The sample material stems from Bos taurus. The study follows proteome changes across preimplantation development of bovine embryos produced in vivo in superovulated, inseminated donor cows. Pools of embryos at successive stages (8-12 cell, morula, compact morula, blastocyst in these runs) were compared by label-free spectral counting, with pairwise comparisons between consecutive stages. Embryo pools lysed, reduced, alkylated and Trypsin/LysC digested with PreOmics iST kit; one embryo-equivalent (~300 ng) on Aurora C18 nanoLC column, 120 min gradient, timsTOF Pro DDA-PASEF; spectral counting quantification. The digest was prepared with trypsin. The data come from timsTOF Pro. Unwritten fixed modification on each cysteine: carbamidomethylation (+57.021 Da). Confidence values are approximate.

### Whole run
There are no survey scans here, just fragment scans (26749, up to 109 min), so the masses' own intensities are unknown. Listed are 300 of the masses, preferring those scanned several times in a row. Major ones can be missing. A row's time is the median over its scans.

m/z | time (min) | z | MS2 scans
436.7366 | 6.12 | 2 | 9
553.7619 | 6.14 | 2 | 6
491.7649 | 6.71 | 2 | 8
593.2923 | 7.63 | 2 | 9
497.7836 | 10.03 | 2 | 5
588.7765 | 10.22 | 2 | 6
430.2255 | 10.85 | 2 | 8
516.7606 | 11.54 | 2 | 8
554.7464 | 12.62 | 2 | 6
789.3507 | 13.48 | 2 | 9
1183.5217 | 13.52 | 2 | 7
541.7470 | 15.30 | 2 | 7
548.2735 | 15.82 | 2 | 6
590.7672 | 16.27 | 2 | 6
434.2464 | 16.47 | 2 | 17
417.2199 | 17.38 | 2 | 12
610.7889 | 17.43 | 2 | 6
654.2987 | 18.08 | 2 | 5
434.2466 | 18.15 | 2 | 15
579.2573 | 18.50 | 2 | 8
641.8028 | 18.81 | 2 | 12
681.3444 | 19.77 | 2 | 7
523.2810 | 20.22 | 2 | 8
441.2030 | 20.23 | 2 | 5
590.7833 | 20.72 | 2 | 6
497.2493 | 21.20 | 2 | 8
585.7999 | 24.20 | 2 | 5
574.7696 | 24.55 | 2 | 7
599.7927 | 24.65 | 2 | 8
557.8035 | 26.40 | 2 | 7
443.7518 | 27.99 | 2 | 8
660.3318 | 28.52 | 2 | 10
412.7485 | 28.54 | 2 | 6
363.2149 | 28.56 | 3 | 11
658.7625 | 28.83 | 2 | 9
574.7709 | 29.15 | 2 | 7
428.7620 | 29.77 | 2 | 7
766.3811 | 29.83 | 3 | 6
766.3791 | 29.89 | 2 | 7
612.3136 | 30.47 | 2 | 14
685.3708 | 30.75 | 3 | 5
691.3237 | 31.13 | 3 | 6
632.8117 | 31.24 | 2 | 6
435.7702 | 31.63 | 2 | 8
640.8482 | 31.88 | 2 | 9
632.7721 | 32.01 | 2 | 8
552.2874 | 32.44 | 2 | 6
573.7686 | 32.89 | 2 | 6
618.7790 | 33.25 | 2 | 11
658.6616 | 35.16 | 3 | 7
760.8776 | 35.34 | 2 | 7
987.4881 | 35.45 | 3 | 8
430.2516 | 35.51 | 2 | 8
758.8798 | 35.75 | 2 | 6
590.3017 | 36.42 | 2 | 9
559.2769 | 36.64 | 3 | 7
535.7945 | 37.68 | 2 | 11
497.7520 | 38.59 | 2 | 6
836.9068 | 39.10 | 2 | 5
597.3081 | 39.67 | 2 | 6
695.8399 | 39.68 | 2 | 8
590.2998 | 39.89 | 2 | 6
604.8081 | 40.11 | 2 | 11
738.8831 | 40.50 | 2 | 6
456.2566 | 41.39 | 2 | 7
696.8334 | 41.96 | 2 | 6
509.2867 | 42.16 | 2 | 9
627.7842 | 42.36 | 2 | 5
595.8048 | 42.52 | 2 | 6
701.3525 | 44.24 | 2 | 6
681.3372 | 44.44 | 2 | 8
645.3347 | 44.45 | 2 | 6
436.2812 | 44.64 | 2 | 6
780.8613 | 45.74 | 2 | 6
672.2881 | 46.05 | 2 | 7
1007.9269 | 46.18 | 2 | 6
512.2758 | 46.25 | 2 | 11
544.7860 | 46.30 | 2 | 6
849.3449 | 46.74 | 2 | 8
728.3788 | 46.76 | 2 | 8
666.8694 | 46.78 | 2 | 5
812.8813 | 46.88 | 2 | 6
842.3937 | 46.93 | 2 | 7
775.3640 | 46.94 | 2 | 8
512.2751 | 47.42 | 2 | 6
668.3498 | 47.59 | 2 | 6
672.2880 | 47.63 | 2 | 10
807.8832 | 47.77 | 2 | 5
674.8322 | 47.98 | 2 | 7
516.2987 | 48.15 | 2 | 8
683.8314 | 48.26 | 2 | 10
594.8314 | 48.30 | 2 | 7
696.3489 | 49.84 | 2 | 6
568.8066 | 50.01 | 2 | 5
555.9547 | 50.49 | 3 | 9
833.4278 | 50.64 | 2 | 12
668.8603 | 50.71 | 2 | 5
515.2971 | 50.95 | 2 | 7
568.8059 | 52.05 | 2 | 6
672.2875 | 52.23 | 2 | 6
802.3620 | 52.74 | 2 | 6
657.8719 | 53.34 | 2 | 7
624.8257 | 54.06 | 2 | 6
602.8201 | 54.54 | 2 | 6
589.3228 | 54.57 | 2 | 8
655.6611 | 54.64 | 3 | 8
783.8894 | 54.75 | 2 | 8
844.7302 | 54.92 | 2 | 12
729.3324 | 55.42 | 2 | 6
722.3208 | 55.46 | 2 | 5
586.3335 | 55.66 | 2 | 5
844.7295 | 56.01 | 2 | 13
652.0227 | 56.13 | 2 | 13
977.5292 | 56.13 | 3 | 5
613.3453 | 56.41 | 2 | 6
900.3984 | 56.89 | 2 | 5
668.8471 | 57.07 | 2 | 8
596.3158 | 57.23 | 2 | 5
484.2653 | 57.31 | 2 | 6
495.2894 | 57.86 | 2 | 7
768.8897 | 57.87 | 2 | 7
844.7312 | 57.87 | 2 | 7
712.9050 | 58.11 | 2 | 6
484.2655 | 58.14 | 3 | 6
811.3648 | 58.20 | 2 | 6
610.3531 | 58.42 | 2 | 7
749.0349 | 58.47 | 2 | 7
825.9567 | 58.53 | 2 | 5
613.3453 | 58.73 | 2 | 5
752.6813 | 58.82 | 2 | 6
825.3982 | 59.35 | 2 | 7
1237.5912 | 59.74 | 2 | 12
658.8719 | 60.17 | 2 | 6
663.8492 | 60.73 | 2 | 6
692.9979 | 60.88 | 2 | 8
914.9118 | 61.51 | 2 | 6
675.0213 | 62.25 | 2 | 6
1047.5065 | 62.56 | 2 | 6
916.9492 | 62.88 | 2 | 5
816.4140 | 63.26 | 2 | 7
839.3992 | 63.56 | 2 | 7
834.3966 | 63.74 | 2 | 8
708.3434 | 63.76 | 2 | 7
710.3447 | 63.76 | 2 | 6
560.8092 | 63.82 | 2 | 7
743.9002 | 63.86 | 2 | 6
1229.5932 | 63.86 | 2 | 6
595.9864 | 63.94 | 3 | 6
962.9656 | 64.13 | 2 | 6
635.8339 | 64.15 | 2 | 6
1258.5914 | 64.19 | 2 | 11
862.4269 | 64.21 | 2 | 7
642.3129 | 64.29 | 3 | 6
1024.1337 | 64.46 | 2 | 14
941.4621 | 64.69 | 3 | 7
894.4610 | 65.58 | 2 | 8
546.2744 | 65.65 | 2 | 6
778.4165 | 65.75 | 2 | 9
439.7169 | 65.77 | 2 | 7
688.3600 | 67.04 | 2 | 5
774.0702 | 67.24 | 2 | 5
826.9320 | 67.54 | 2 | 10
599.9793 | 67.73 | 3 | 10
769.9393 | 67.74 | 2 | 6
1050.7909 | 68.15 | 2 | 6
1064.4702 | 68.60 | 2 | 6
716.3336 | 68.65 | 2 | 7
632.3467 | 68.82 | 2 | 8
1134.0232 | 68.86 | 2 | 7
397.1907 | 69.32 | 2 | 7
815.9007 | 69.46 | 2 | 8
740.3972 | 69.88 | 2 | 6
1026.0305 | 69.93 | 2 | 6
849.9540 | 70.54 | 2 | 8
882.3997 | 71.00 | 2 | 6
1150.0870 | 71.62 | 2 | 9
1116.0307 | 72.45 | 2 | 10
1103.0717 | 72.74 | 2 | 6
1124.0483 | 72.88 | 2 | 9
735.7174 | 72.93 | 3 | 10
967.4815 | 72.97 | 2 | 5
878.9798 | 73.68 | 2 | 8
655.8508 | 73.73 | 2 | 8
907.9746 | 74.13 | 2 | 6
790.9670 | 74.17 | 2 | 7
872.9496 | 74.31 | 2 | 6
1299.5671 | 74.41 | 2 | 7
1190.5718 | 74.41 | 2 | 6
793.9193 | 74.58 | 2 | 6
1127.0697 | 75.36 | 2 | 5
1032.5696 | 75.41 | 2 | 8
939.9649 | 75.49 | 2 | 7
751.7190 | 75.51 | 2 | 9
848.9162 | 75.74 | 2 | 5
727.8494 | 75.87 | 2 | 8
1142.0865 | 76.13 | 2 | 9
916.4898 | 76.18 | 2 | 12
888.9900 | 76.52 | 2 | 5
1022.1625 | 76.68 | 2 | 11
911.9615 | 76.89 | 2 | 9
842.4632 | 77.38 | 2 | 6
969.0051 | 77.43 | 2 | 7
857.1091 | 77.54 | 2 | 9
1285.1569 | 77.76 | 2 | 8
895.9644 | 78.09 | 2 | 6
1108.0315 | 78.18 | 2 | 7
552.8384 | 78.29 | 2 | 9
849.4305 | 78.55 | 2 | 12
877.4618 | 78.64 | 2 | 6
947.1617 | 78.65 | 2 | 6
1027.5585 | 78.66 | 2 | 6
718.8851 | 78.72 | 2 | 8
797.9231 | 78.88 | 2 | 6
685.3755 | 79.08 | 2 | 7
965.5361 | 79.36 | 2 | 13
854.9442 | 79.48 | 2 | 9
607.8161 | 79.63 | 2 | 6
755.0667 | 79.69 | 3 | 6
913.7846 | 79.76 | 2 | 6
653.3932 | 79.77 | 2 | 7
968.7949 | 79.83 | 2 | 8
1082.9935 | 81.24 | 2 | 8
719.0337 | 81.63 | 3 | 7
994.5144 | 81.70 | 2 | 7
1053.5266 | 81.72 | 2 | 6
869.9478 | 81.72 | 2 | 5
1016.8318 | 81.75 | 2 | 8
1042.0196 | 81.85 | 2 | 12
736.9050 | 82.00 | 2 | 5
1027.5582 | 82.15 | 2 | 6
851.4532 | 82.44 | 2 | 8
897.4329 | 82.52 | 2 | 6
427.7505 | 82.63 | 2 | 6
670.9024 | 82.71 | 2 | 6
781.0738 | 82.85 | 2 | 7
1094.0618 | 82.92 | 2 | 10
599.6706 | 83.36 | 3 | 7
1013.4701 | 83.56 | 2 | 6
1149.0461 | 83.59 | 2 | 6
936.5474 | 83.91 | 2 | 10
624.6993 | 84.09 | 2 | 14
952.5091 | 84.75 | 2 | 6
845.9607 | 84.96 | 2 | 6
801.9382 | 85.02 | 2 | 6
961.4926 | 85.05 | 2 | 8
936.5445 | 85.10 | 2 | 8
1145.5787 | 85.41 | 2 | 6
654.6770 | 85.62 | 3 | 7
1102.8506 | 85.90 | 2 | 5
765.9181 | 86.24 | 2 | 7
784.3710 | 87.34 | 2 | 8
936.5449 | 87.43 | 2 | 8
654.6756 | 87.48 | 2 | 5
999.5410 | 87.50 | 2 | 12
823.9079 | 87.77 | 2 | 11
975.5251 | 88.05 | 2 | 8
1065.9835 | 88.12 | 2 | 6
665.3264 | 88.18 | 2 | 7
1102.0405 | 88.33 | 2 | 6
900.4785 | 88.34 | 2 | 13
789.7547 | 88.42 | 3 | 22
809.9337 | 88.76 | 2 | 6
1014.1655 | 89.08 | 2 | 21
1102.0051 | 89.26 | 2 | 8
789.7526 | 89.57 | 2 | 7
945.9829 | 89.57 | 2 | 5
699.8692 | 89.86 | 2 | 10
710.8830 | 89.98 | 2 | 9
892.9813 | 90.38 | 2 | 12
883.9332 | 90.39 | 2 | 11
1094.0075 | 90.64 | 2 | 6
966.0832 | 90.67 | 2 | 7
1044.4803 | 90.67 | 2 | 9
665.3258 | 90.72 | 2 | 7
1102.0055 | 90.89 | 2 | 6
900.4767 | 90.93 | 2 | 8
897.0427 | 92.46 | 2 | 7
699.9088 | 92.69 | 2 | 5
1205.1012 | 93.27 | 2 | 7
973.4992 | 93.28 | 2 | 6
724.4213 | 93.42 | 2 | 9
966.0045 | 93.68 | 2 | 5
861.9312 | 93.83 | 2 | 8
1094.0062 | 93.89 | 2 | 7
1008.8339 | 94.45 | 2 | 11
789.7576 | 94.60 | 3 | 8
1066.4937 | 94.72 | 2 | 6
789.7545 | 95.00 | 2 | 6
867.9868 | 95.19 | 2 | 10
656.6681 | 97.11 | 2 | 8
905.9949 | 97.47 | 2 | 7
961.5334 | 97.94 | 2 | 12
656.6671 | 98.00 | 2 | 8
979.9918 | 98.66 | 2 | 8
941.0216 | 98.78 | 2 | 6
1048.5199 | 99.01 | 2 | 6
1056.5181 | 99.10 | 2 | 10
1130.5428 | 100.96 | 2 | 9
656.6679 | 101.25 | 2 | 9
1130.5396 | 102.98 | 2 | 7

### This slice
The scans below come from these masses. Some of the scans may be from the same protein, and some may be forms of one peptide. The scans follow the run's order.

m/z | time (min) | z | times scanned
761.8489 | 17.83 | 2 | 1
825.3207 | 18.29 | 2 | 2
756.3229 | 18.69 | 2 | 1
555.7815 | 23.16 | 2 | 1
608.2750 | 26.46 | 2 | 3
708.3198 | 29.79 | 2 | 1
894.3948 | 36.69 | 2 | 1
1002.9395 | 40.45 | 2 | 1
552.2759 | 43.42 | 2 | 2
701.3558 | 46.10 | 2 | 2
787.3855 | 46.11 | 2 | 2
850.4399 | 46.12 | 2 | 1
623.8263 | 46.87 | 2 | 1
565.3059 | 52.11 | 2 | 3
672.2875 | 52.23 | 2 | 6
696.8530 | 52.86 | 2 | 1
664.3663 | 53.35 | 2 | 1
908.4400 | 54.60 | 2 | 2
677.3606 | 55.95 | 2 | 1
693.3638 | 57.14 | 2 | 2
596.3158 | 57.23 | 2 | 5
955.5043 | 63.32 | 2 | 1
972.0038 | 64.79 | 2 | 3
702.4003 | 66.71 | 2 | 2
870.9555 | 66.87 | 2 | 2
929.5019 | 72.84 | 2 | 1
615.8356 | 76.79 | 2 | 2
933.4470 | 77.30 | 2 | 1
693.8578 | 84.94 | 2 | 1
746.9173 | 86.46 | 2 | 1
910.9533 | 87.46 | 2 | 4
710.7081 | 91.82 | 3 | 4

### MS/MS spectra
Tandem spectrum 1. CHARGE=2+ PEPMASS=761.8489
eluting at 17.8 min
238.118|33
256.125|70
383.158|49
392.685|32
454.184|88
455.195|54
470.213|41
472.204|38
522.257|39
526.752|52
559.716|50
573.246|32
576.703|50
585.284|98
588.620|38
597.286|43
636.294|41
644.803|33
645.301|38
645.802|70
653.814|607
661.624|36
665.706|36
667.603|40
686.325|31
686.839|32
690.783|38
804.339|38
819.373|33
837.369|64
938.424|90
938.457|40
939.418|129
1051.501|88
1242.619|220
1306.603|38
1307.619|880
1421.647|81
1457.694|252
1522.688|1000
Candidates, best first:
  TDPSALTEEEM[Oxidation]RK, probability 0.90
From: Monofunctional C1-tetrahydrofolate synthase, mitochondrial (MTHFD1L, Q0VCR7)
Labelled peaks:
* 238.118 = internal PSA-H2O
* 256.125 = internal PSA
* 472.204 = b5
* 585.284 = b6
* 644.803 = y11-H2O^2+
* 645.301 = y11-NH3^2+
* 653.814 = y11^2+
* 686.325 = b7
* 837.369 = y6
* 938.424 = y7
* 1051.501 = y8
* 1242.619 = y11-CH4SO
* 1421.647 = y12
* 1522.688 = precursor

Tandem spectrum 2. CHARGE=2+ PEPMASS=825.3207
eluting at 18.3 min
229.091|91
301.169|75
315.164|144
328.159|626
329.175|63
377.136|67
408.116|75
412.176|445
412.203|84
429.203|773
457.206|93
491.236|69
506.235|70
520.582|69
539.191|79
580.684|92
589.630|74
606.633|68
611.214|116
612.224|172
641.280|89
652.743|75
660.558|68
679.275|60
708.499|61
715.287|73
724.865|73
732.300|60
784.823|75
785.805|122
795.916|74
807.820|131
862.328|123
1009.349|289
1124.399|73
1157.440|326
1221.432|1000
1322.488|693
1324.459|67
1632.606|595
Candidates, best first: none found

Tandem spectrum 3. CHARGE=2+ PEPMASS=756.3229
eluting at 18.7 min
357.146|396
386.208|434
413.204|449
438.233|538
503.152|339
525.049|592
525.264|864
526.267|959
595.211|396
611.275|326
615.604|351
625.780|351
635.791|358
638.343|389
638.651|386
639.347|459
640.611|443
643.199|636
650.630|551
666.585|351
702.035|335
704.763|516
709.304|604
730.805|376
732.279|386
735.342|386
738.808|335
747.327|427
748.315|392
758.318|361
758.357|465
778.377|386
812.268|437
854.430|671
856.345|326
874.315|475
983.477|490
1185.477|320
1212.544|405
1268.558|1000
Candidates, best first:
  NEGDNENTISQYK, probability 0.90
From: Small ribosomal subunit protein mS35 (MRPS35, Q2YDF6)
Labelled peaks:
* 438.233 = y3
* 525.264 = y4
* 625.780 = y11-H2O^2+
* 638.343 = y5
* 747.327 = precursor-H2O^2+
* 874.315 = b8
* 1268.558 = y11

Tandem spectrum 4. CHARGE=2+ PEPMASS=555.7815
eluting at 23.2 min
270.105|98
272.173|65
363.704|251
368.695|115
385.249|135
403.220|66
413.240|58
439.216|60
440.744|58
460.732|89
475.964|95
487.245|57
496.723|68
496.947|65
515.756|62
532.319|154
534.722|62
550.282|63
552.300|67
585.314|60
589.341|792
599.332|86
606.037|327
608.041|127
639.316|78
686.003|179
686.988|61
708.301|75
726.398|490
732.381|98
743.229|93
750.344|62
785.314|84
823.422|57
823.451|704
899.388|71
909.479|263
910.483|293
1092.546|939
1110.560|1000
Candidates, best first:
  EASPHGFLPR, probability 0.99
From: Cystathionine gamma-lyase (CTH, Q58DW2)
Labelled peaks:
* 270.105 = b3-H2O
* 272.173 = y2
* 363.704 = y6^2+
* 385.249 = y3
* 532.319 = y4
* 589.341 = y5
* 708.301 = b7-H2O
* 726.398 = y6
* 823.451 = y7
* 910.483 = y8
* 1110.560 = precursor

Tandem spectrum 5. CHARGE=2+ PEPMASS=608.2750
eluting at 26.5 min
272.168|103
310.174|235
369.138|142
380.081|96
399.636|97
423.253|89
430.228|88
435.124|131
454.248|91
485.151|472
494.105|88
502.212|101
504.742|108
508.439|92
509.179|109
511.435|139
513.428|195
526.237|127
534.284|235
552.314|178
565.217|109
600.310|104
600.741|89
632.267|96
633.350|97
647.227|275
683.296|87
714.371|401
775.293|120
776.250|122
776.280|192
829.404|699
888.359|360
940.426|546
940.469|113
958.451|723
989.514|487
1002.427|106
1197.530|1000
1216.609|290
Candidates, best first:
  QEEDYQLYK, probability 0.99
From: Retinoic acid receptor responder (Tazarotene induced) 1 (RARRES1, Q0P5D6)
Labelled peaks:
* 310.174 = y2
* 369.138 = b3-H2O
* 423.253 = y3
* 485.151 = b4-NH3
* 534.284 = y4-NH3
* 647.227 = b5-H2O
* 714.371 = y5
* 775.293 = b6-H2O
* 776.280 = b6-NH3
* 829.404 = y6
* 888.359 = b7-H2O
* 940.426 = y7-H2O
* 958.451 = y7

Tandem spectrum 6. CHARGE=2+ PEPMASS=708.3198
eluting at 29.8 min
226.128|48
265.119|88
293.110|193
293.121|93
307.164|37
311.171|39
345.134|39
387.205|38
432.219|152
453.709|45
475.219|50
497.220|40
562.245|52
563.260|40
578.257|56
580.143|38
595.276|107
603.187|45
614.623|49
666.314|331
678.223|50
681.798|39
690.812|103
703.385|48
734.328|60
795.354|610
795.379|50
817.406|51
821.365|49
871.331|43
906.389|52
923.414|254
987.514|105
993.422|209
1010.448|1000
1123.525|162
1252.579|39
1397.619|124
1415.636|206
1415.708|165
Candidates, best first:
  YEISQEAYEQR, probability 0.99
From: Tubulin-folding cofactor B (TBCB, Q5E951)
Labelled peaks:
* 265.119 = a2
* 293.110 = b2
* 432.219 = y3
* 475.219 = b4-H2O
* 497.220 = y8-NH3^2+
* 578.257 = y4-NH3
* 595.276 = y4
* 666.314 = y5
* 795.354 = y6
* 821.365 = b7
* 906.389 = y7-NH3
* 923.414 = y7
* 993.422 = y8-NH3
* 1010.448 = y8
* 1123.525 = y9
* 1252.579 = y10
* 1415.636 = precursor

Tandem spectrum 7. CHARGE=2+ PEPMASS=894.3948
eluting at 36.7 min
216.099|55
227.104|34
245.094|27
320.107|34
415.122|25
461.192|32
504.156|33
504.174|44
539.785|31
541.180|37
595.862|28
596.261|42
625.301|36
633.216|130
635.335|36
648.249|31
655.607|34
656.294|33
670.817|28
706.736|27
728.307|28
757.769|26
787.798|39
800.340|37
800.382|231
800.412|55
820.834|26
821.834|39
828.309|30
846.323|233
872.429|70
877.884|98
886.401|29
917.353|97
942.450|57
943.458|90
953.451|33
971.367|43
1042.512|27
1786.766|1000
Candidates, best first:
  [Acetyl]-M[Oxidation]QDAENVAAPEAAEQR, probability 0.90
From: Eukaryotic translation initiation factor 3 subunit B (EIF3B, A7MB16)
Labelled peaks:
* 415.122 = b3-H2O
* 504.174 = b4
* 633.216 = b5
* 800.382 = y7
* 828.309 = b7-H2O
* 846.323 = b7
* 917.353 = b8
* 942.450 = y9
* 971.367 = b9-NH3

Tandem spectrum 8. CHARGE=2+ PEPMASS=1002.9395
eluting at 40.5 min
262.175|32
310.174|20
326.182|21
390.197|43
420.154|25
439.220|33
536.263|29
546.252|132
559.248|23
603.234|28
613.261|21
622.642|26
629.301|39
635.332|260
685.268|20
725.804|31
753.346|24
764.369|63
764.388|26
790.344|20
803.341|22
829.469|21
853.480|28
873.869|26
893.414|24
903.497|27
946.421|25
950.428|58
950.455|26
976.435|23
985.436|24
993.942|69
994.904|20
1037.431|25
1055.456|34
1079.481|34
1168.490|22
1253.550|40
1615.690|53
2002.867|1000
Candidates, best first:
  IFESSTSSSEGEEPVEYK, probability 0.99
From: Integrin alpha-5 (ITGA5, Q27977)
Labelled peaks:
* 310.174 = y2
* 390.197 = b3
* 439.220 = y3
* 546.252 = b5-H2O
* 635.332 = y5
* 764.388 = y6
* 893.414 = y7
* 946.421 = y17^2+
* 950.455 = y8
* 993.942 = precursor-H2O^2+
* 1037.431 = b10-H2O
* 1055.456 = b10
* 1079.481 = y9
* 1253.550 = y11
* 1615.690 = y15

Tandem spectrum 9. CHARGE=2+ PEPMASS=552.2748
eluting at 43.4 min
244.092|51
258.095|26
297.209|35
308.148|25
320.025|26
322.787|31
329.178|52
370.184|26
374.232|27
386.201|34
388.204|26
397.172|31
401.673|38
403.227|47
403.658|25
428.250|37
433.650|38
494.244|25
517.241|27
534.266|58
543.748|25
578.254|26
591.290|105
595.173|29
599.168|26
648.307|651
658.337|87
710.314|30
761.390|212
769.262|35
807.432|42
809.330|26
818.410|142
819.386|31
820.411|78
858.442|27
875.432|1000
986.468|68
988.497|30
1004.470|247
Candidates, best first:
  VEGGLGGMLDR, probability 0.99
From: Hydroxysteroid (17-beta) dehydrogenase 1 (HSD17B1, Q1JQD0)
Labelled peaks:
* 244.092 = internal EGG
* 386.201 = y3-NH3
* 403.227 = y3
* 517.241 = y4-NH3
* 534.266 = y4
* 591.290 = y5
* 648.307 = y6
* 761.390 = y7
* 818.410 = y8
* 875.432 = y9
* 986.468 = y10-H2O
* 1004.470 = y10

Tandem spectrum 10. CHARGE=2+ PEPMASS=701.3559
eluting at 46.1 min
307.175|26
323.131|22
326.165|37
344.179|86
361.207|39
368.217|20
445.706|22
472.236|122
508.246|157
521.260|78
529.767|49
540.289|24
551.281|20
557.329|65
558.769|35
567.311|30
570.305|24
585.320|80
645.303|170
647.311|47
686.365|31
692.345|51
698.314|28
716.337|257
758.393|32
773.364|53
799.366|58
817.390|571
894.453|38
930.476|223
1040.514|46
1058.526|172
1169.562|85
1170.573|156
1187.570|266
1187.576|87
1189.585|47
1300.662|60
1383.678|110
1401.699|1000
Candidates, best first:
  TLEQITAHFEGR, probability 0.99
From: Solute carrier family 2, facilitated glucose transporter member 8 (SLC2A8, P58354)
Labelled peaks:
* 326.165 = b3-H2O
* 344.179 = b3
* 472.236 = b4
* 508.246 = y4
* 521.260 = y9-NH3^2+
* 529.767 = y9^2+
* 567.311 = b5-H2O
* 585.320 = b5
* 645.303 = y5
* 686.365 = b6
* 692.345 = precursor-H2O^2+
* 716.337 = y6
* 799.366 = y7-H2O
* 817.390 = y7
* 894.453 = b8
* 930.476 = y8
* 1040.514 = y9-H2O
* 1058.526 = y9
* 1169.562 = y10-H2O
* 1170.573 = b10
* 1187.576 = y10
* 1300.662 = y11
* 1401.699 = precursor

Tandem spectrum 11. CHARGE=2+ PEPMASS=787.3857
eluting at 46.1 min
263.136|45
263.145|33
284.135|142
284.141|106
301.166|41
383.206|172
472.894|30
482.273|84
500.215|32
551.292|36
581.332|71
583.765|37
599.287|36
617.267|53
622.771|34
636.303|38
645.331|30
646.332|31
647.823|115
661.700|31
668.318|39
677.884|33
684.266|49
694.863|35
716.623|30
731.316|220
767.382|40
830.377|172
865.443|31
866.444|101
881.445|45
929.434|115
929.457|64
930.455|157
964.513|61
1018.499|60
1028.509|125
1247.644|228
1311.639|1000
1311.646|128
Candidates, best first:
  YVPWVVVNGEHM[Oxidation]K, probability 0.99
From: Gamma-interferon-inducible lysosomal thiol reductase (IFI30, A6QPN6)
Labelled peaks:
* 263.136 = b2
* 383.206 = internal VPW
* 482.273 = internal VPWV
* 599.287 = y10-NH3^2+
* 617.267 = y5
* 645.331 = b5
* 647.823 = y11-NH3^2+
* 731.316 = y6
* 830.377 = y7
* 865.443 = y8-CH4SO
* 929.457 = y8
* 964.513 = y9-CH4SO
* 1028.509 = y9
* 1247.644 = y11-CH4SO
* 1311.646 = y11

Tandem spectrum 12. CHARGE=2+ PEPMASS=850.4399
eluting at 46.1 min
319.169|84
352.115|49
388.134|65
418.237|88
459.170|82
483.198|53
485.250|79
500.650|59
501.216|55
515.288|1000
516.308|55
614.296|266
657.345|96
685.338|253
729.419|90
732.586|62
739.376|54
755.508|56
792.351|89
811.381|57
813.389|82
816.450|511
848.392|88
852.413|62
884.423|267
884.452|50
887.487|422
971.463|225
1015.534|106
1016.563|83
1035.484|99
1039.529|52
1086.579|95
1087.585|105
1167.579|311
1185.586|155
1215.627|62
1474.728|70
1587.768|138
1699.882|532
Candidates, best first:
  LIEEEAQASTIPVGSR, probability 0.99
From: Tubulin-folding cofactor B (TBCB, Q5E951)
Labelled peaks:
* 319.169 = y3
* 388.134 = internal EEE
* 418.237 = y4
* 459.170 = internal EEEA
* 485.250 = b4
* 501.216 = internal IEEE
* 515.288 = y5
* 614.296 = b5
* 685.338 = b6
* 729.419 = y7
* 813.389 = b7
* 816.450 = y8
* 884.423 = b8
* 887.487 = y9
* 971.463 = b9
* 1015.534 = y10
* 1086.579 = y11
* 1087.585 = y11 iso1
* 1167.579 = b11-H2O
* 1185.586 = b11
* 1215.627 = y12

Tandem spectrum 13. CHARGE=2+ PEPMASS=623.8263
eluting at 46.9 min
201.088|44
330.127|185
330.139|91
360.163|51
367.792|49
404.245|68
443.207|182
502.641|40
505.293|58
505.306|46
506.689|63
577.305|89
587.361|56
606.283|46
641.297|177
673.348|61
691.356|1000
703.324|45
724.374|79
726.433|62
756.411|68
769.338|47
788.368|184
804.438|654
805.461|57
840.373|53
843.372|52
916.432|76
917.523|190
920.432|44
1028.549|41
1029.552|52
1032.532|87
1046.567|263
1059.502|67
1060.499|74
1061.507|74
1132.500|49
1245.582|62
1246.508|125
Candidates, best first:
  AEELLGETLGSK, probability 0.99
From: Cell growth regulator with EF hand domain protein 1 (CGREF1, Q24JZ6)
Labelled peaks:
* 201.088 = b2
* 330.127 = b3
* 404.245 = y4
* 443.207 = b4
* 505.293 = y5
* 673.348 = y7-H2O
* 691.356 = y7
* 804.438 = y8
* 917.523 = y9
* 1028.549 = y10-H2O
* 1029.552 = y10-H2O iso1
* 1046.567 = y10

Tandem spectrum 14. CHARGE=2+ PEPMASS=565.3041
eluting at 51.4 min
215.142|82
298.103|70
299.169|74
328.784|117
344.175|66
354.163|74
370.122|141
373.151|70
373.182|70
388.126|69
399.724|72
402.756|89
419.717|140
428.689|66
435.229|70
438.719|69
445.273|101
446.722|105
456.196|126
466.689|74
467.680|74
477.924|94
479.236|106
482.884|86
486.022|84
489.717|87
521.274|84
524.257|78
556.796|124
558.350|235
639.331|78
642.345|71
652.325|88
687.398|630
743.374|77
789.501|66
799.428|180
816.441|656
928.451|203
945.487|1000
Candidates, best first:
  ALEEELANLK, probability 0.99
From: Structural maintenance of chromosomes protein (SMC2, F1MY41)
Labelled peaks:
* 299.169 = internal LAN
* 445.273 = y4
* 521.274 = y9-NH3^2+
* 556.796 = precursor-NH3^2+
* 558.350 = y5
* 687.398 = y6
* 816.441 = y7
* 928.451 = y8-NH3
* 945.487 = y8

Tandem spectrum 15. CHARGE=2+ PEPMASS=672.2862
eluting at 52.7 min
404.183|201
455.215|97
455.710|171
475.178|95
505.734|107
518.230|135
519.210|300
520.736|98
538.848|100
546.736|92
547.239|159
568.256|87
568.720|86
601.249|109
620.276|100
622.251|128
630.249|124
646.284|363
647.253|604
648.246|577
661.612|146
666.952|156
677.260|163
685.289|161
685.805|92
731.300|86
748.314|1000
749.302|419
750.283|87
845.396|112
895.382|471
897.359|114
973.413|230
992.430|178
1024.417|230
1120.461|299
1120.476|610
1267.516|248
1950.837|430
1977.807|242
Candidates, best first:
  IPCHCGAVNCR, probability 0.60
  something unlisted, probability 0.40
From: Histone-lysine N-methyltransferase 2C (KMT2C, A0AAA9TQW6), if the peptide is right
Labelled peaks:
* 895.382 = b8
* 973.413 = y8

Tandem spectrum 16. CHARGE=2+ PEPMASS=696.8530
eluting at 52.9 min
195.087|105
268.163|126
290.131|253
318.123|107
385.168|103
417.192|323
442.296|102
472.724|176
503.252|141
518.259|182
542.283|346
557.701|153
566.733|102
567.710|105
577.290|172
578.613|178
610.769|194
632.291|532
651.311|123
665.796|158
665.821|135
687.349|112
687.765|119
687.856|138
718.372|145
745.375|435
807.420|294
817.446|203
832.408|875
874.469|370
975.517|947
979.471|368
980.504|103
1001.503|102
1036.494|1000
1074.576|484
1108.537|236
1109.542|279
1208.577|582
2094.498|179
Candidates, best first:
  ALTAGFSLEEAQR, probability 0.99
From: Tankyrase 1 binding protein 1 (TNKS1BP1, A0A3Q1N4H7)
Labelled peaks:
* 268.163 = b3-H2O
* 503.252 = y4
* 632.291 = y5
* 745.375 = y6
* 832.408 = y7
* 979.471 = y8
* 1036.494 = y9
* 1208.577 = y11

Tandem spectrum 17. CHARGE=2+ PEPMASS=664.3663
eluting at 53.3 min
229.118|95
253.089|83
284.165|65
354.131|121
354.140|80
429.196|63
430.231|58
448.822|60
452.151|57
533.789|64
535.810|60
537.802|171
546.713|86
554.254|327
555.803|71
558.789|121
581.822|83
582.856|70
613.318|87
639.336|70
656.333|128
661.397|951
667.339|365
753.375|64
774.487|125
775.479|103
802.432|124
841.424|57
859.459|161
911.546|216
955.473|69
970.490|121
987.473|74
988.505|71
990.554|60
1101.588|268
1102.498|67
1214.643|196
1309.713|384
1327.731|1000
Candidates, best first:
  LSTDHIPILYR, probability 0.99
From: Glutamine--fructose-6-phosphate aminotransferase [isomerizing] 1 (GFPT1, A0AAA9STY1)
Labelled peaks:
* 284.165 = b3-H2O
* 354.140 = internal TDH
* 430.231 = b8-H2O^2+
* 554.254 = b5
* 555.803 = y9-NH3^2+
* 661.397 = y5
* 667.339 = b6
* 774.487 = y6
* 859.459 = b8-H2O
* 911.546 = y7
* 990.554 = b9
* 1214.643 = y10
* 1327.731 = precursor

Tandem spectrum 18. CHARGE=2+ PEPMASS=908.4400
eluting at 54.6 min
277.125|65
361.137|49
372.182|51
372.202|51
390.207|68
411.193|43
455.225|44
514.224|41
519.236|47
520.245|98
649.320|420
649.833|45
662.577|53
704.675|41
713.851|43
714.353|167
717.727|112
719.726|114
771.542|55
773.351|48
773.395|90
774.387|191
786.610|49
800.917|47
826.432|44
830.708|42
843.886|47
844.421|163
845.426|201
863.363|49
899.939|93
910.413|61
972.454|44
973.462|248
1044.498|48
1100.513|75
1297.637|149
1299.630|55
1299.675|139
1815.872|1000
Candidates, best first:
  EFLEPVQEAGGQADAVR, probability 0.90
From: Cell growth regulator with EF hand domain protein 1 (CGREF1, Q24JZ6)
Labelled peaks:
* 372.182 = b3-H2O
* 390.207 = b3
* 519.236 = b4
* 649.320 = y13^2+
* 713.851 = y14^2+
* 773.395 = y8
* 844.421 = y9
* 899.939 = precursor-NH3^2+
* 972.454 = b8
* 973.462 = y10
* 1100.513 = b10
* 1297.637 = y13
* 1815.872 = precursor

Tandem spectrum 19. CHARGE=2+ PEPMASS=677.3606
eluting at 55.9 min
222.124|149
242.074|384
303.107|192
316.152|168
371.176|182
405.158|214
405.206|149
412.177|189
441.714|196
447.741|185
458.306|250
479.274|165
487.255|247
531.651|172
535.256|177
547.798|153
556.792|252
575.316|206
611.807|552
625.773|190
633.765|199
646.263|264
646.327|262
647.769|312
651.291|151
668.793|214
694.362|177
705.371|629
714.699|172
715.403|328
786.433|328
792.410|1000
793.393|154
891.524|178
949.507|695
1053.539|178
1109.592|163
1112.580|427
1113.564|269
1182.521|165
Candidates, best first:
  LQYYAQELGIR, probability 0.99
From: Phospholipase A2 (PLA2G4F, F1MNU5)
Labelled peaks:
* 405.206 = b3
* 458.306 = y4
* 556.792 = y9^2+
* 611.807 = y10-H2O^2+
* 715.403 = y6
* 786.433 = y7
* 949.507 = y8
* 1112.580 = y9

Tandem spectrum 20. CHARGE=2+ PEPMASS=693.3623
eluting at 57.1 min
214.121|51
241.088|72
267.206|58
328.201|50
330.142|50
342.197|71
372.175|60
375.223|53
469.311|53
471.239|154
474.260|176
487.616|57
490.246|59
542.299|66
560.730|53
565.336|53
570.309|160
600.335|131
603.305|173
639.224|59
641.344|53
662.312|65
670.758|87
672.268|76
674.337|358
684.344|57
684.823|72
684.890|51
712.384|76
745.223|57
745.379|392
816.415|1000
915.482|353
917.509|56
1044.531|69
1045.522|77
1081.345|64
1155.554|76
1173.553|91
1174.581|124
Candidates, best first:
  VLEEVAAAEEGLR, probability 0.99
From: non-specific serine/threonine protein kinase (DAPK3, A7MB69)
Labelled peaks:
* 328.201 = y3-NH3
* 342.197 = b3
* 372.175 = internal LEE
* 471.239 = b4
* 474.260 = y4
* 570.309 = b5
* 603.305 = y5
* 641.344 = b6
* 674.337 = y6
* 684.344 = precursor-H2O^2+
* 712.384 = b7
* 745.379 = y7
* 816.415 = y8
* 915.482 = y9
* 1044.531 = y10
* 1155.554 = y11-H2O
* 1173.553 = y11

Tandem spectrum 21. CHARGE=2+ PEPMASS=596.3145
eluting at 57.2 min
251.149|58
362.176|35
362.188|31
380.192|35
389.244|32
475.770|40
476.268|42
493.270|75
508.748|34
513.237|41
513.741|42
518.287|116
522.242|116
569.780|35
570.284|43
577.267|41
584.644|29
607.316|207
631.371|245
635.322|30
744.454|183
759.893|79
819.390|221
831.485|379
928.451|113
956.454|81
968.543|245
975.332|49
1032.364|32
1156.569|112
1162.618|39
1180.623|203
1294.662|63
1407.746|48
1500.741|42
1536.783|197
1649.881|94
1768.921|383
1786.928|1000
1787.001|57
Candidates, best first: no peptide assigned

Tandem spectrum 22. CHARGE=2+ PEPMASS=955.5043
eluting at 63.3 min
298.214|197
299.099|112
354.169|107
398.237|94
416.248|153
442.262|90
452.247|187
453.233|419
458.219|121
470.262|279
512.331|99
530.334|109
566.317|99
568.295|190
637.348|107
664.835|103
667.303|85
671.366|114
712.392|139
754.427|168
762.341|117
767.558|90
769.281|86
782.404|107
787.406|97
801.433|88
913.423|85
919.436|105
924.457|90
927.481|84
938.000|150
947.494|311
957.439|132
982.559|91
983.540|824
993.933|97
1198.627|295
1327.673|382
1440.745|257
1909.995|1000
Candidates, best first:
  QELVIESQPVEELPATK, probability 0.90
From: UTP6 small subunit processome component (UTP6, A0ABI0P218)
Labelled peaks:
* 354.169 = b3-NH3
* 398.237 = y4-H2O
* 416.248 = y4
* 442.262 = a4
* 452.247 = b4-H2O
* 453.233 = b4-NH3
* 470.262 = b4
* 566.317 = b5-NH3
* 568.295 = internal PVEEL
* 712.392 = b6
* 782.404 = b7-NH3
* 787.406 = y7
* 927.481 = b8
* 983.540 = y9
* 1198.627 = y11
* 1327.673 = y12
* 1440.745 = y13

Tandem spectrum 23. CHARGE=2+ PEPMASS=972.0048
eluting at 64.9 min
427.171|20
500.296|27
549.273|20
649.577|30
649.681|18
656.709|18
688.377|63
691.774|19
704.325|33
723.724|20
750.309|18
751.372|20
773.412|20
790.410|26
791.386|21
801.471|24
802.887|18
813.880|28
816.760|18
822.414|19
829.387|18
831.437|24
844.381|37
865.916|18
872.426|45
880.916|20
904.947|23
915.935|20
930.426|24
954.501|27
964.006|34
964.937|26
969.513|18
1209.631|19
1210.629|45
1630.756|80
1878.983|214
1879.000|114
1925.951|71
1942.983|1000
Candidates, best first:
  VISTM[Oxidation]SVGVDHLALDEIK, probability 0.90
From: Glyoxylate reductase/hydroxypyruvate reductase (GRHPR, F1MB84)
Labelled peaks:
* 688.377 = y6
* 790.410 = y15-CH4SO^2+
* 791.386 = b8
* 801.471 = y7
* 822.414 = y15^2+
* 865.916 = y16^2+
* 1209.631 = y11
* 1942.983 = precursor

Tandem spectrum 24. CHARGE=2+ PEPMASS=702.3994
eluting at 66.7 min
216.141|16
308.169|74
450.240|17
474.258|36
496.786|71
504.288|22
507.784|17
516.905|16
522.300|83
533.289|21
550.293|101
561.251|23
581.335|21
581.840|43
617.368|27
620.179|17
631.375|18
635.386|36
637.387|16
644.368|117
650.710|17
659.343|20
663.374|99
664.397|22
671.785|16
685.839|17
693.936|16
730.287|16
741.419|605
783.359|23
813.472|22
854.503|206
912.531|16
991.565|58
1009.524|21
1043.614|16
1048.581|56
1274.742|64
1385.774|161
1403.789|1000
Candidates, best first:
  ELLGHLPAVLADR, probability 0.99
From: Tubulin-specific chaperone D (TBCD, Q28205)
Labelled peaks:
* 308.169 = internal LGH
* 474.258 = y4
* 522.300 = a5
* 550.293 = b5
* 581.335 = y11^2+
* 635.386 = a6
* 644.368 = y6
* 663.374 = b6
* 741.419 = y7
* 854.503 = y8
* 912.531 = b9-H2O
* 991.565 = y9
* 1043.614 = b10
* 1048.581 = y10
* 1274.742 = y12
* 1403.789 = precursor

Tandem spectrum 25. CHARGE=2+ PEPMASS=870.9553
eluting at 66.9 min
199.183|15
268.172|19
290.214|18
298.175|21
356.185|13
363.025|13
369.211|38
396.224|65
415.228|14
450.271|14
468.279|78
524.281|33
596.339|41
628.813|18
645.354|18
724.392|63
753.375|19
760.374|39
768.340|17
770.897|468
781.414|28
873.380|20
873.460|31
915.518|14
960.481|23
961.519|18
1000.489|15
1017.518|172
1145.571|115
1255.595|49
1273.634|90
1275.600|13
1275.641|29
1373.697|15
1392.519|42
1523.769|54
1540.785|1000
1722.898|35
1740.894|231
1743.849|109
Candidates, best first:
  SLPAVQQGSLDEDLIR, probability 0.99
From: Ubiquitin-like modifier-activating enzyme 1 (UBA1, A3KMV5)
Labelled peaks:
* 298.175 = b3
* 369.211 = b4
* 396.224 = internal PAVQ
* 450.271 = b5-H2O
* 468.279 = b5
* 524.281 = internal PAVQQ
* 596.339 = b6
* 628.813 = y11-NH3^2+
* 645.354 = y5
* 724.392 = b7
* 760.374 = y6
* 770.897 = y14^2+
* 781.414 = b8
* 873.460 = y7
* 960.481 = y8
* 1000.489 = y9-NH3
* 1017.518 = y9
* 1145.571 = y10
* 1273.634 = y11
* 1523.769 = y14-NH3
* 1540.785 = y14
* 1740.894 = precursor

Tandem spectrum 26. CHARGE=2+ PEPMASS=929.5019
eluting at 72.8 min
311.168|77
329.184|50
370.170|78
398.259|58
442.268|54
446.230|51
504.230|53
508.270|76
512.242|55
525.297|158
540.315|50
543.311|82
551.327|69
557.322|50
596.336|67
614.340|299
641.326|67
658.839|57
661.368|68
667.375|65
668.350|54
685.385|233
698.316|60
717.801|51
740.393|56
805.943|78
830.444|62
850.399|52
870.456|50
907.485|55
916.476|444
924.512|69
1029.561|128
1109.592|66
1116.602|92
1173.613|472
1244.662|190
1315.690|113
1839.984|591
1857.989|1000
Candidates, best first:
  QTVLTAAGSIGQASGDLLR, probability 0.90
From: Talin 2 (TLN2, F1MQI1)
Labelled peaks:
* 311.168 = b3-H2O
* 329.184 = b3
* 442.268 = b4
* 525.297 = b5-H2O
* 543.311 = b5
* 596.336 = b6-H2O
* 614.340 = b6
* 667.375 = b7-H2O
* 668.350 = b7-NH3
* 685.385 = b7
* 805.943 = y17-H2O^2+
* 916.476 = y9
* 924.512 = b10-H2O
* 1029.561 = y10
* 1109.592 = b12-H2O
* 1116.602 = y11
* 1173.613 = y12
* 1244.662 = y13
* 1315.690 = y14
* 1857.989 = precursor

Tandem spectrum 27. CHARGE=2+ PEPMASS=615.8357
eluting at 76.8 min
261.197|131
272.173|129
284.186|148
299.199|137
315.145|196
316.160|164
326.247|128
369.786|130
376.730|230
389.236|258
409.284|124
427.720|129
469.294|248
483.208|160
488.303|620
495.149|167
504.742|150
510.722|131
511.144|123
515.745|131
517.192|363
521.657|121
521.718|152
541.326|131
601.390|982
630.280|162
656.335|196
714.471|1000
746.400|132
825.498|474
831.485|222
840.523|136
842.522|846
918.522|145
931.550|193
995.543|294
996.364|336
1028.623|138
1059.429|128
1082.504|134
Candidates, best first:
  SDWQLIVELK, probability 0.99
From: Eukaryotic translation initiation factor 5B (EIF5B, A0AAA9TJ63)
Labelled peaks:
* 315.145 = internal WQ
* 389.236 = y3
* 488.303 = y4
* 517.192 = b4
* 601.390 = y5
* 630.280 = b5
* 714.471 = y6
* 825.498 = y7-NH3
* 842.522 = y7
* 1028.623 = y8

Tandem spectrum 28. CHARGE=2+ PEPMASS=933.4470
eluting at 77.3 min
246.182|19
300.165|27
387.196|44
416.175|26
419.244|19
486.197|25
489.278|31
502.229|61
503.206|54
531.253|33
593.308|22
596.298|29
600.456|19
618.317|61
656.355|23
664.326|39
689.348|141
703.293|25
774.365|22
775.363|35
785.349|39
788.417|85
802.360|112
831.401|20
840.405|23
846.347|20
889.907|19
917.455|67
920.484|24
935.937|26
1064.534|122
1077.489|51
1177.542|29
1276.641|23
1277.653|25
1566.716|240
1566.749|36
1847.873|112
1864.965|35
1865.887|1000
Candidates, best first:
  WLSDGSGVFEVAEASGVR, probability 0.99
From: Heat shock protein 75 kDa, mitochondrial (TRAP1, Q2TBI4)
Labelled peaks:
* 300.165 = b2
* 387.196 = b3
* 489.278 = y5
* 502.229 = b4
* 618.317 = y6
* 689.348 = y7
* 703.293 = b7
* 774.365 = a8
* 775.363 = y16-NH3^2+
* 788.417 = y8
* 802.360 = b8
* 831.401 = y17-H2O^2+
* 840.405 = y17^2+
* 917.455 = y9
* 1064.534 = y10
* 1177.542 = b11
* 1566.749 = y16
* 1865.887 = precursor

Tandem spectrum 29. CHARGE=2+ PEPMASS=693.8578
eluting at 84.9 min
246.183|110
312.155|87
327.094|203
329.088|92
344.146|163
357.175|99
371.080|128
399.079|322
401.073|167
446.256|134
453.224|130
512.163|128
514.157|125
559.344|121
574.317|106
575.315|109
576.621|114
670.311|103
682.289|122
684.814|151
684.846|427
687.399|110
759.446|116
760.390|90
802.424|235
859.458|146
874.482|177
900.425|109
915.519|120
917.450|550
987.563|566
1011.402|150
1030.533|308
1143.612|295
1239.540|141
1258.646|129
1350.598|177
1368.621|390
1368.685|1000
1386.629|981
Candidates, best first:
  QDLLDDLDQALK, probability 0.99
From: Cystathionine gamma-lyase (CTH, Q58DW2)
Labelled peaks:
* 344.146 = internal LDD
* 357.175 = b3
* 574.317 = y5
* 684.846 = precursor-H2O^2+
* 687.399 = y6
* 802.424 = y7
* 900.425 = y8-NH3
* 917.450 = y8
* 1030.533 = y9
* 1143.612 = y10
* 1258.646 = y11

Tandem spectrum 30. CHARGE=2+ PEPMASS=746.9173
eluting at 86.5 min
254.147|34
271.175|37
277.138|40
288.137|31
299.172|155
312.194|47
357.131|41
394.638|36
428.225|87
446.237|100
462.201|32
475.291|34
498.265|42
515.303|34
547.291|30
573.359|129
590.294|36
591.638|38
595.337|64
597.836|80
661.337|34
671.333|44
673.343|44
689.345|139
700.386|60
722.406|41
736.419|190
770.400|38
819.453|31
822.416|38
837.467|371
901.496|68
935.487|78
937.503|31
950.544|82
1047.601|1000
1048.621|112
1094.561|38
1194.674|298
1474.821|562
Candidates, best first:
  QGIFPITYVDVIK, probability 0.99
From: Sorbin and SH3 domain containing 1 (SORBS1, A0A3Q1LRD5)
Labelled peaks:
* 271.175 = a3
* 299.172 = b3
* 428.225 = b4-H2O
* 446.237 = b4
* 515.303 = y9-H2O^2+
* 573.359 = y5
* 597.836 = y10^2+
* 689.345 = internal PITYVD
* 736.419 = y6
* 819.453 = y7-H2O
* 837.467 = y7
* 950.544 = y8
* 1047.601 = y9
* 1194.674 = y10

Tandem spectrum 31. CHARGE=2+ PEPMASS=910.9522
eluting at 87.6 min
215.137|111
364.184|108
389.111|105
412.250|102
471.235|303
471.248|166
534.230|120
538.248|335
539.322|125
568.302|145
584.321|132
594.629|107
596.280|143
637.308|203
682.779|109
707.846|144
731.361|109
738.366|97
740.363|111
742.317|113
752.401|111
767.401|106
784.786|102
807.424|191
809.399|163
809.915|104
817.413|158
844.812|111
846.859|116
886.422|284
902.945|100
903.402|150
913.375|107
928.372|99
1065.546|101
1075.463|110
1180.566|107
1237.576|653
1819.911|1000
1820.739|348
Candidates, best first:
  LEVELGNMQGLVEDFK, probability 0.99
From: Keratin, type II cytoskeletal 8 (KRT8, P05786) (or a close relative)
Labelled peaks:
* 215.137 = a2
* 471.248 = b4
* 538.248 = y4
* 584.321 = b5
* 637.308 = y5
* 731.361 = y13-H2O^2+
* 738.366 = b7-NH3
* 740.363 = y13^2+
* 807.424 = y7
* 886.422 = b8
* 1180.566 = y10
* 1237.576 = y11

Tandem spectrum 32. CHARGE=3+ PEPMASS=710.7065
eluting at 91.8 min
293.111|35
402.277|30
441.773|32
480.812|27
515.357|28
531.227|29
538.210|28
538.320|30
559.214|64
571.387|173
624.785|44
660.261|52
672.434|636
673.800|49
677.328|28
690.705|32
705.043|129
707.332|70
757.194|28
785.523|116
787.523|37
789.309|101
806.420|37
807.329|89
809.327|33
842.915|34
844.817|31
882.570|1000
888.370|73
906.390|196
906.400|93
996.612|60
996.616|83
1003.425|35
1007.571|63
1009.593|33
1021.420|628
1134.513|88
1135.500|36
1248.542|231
Candidates, best first:
  EYHETFVDINPLTGIILR, probability 0.99
From: SCARB2 protein (SCARB2, A6QQP4)
Labelled peaks:
* 293.111 = b2
* 559.214 = b4
* 571.387 = y5
* 624.785 = b10^2+
* 660.261 = b5
* 672.434 = y6
* 705.043 = precursor-NH3^3+
* 785.523 = y7
* 789.309 = b6-H2O
* 807.329 = b6
* 882.570 = y8
* 906.400 = b7
* 996.616 = y9
* 1003.425 = b8-H2O
* 1021.420 = b8
* 1134.513 = b9
* 1248.542 = b10

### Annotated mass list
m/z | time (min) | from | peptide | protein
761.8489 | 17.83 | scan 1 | TDPSALTEEEM[Oxidation]RK | MTHFD1L
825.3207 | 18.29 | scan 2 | unassigned | -
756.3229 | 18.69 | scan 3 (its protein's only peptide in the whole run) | NEGDNENTISQYK | MRPS35 (rests on one peptide)
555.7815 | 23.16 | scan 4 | EASPHGFLPR | CTH
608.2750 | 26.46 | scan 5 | QEEDYQLYK | RARRES1
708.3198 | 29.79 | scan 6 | YEISQEAYEQR | TBCB
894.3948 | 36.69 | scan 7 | [Acetyl]-M[Oxidation]QDAENVAAPEAAEQR | EIF3B
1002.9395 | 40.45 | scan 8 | IFESSTSSSEGEEPVEYK | ITGA5
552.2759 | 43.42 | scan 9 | VEGGLGGMLDR | HSD17B1
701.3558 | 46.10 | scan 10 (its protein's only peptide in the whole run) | TLEQITAHFEGR | SLC2A8 (rests on one peptide)
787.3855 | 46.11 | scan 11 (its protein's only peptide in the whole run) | YVPWVVVNGEHM[Oxidation]K | IFI30 (rests on one peptide)
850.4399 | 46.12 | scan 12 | LIEEEAQASTIPVGSR | TBCB
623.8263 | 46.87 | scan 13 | AEELLGETLGSK | CGREF1
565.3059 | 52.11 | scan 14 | ALEEELANLK | SMC2
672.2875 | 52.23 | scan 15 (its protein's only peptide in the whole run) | IPCHCGAVNCR (uncertain) | KMT2C, if the peptide is right (rests on one peptide)
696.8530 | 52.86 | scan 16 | ALTAGFSLEEAQR | TNKS1BP1
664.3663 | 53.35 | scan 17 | LSTDHIPILYR | GFPT1
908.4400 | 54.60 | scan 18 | EFLEPVQEAGGQADAVR | CGREF1
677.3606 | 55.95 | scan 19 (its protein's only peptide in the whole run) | LQYYAQELGIR | PLA2G4F (rests on one peptide)
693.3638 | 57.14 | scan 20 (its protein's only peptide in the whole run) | VLEEVAAAEEGLR | DAPK3 (rests on one peptide)
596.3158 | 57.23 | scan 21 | unassigned | -
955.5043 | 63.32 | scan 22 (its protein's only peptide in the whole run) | QELVIESQPVEELPATK | UTP6 (rests on one peptide)
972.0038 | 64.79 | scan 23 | VISTM[Oxidation]SVGVDHLALDEIK | GRHPR
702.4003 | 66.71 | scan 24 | ELLGHLPAVLADR | TBCD
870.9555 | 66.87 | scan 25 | SLPAVQQGSLDEDLIR | UBA1
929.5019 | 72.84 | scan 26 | QTVLTAAGSIGQASGDLLR | TLN2
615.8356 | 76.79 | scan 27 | SDWQLIVELK | EIF5B
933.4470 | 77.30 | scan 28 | WLSDGSGVFEVAEASGVR | TRAP1
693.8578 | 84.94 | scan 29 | QDLLDDLDQALK | CTH
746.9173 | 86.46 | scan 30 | QGIFPITYVDVIK | SORBS1
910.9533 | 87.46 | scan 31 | LEVELGNMQGLVEDFK | KRT8 (or a close relative)
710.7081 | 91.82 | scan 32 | EYHETFVDINPLTGIILR | SCARB2

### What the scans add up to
- Scans 4 and 29: 2 peptides of Cystathionine gamma-lyase (CTH, Q58DW2). These scans cover residues 5-14 and 384-395 of its 405 residues.
- Scans 6 and 12: 2 peptides of Tubulin-folding cofactor B (TBCB, Q5E951). These scans cover residues 107-117 and 149-164 of its 244 residues.
- Scans 13 and 18: 2 peptides of Cell growth regulator with EF hand domain protein 1 (CGREF1, Q24JZ6). These scans cover residues 195-211 and 233-244 of its 262 residues.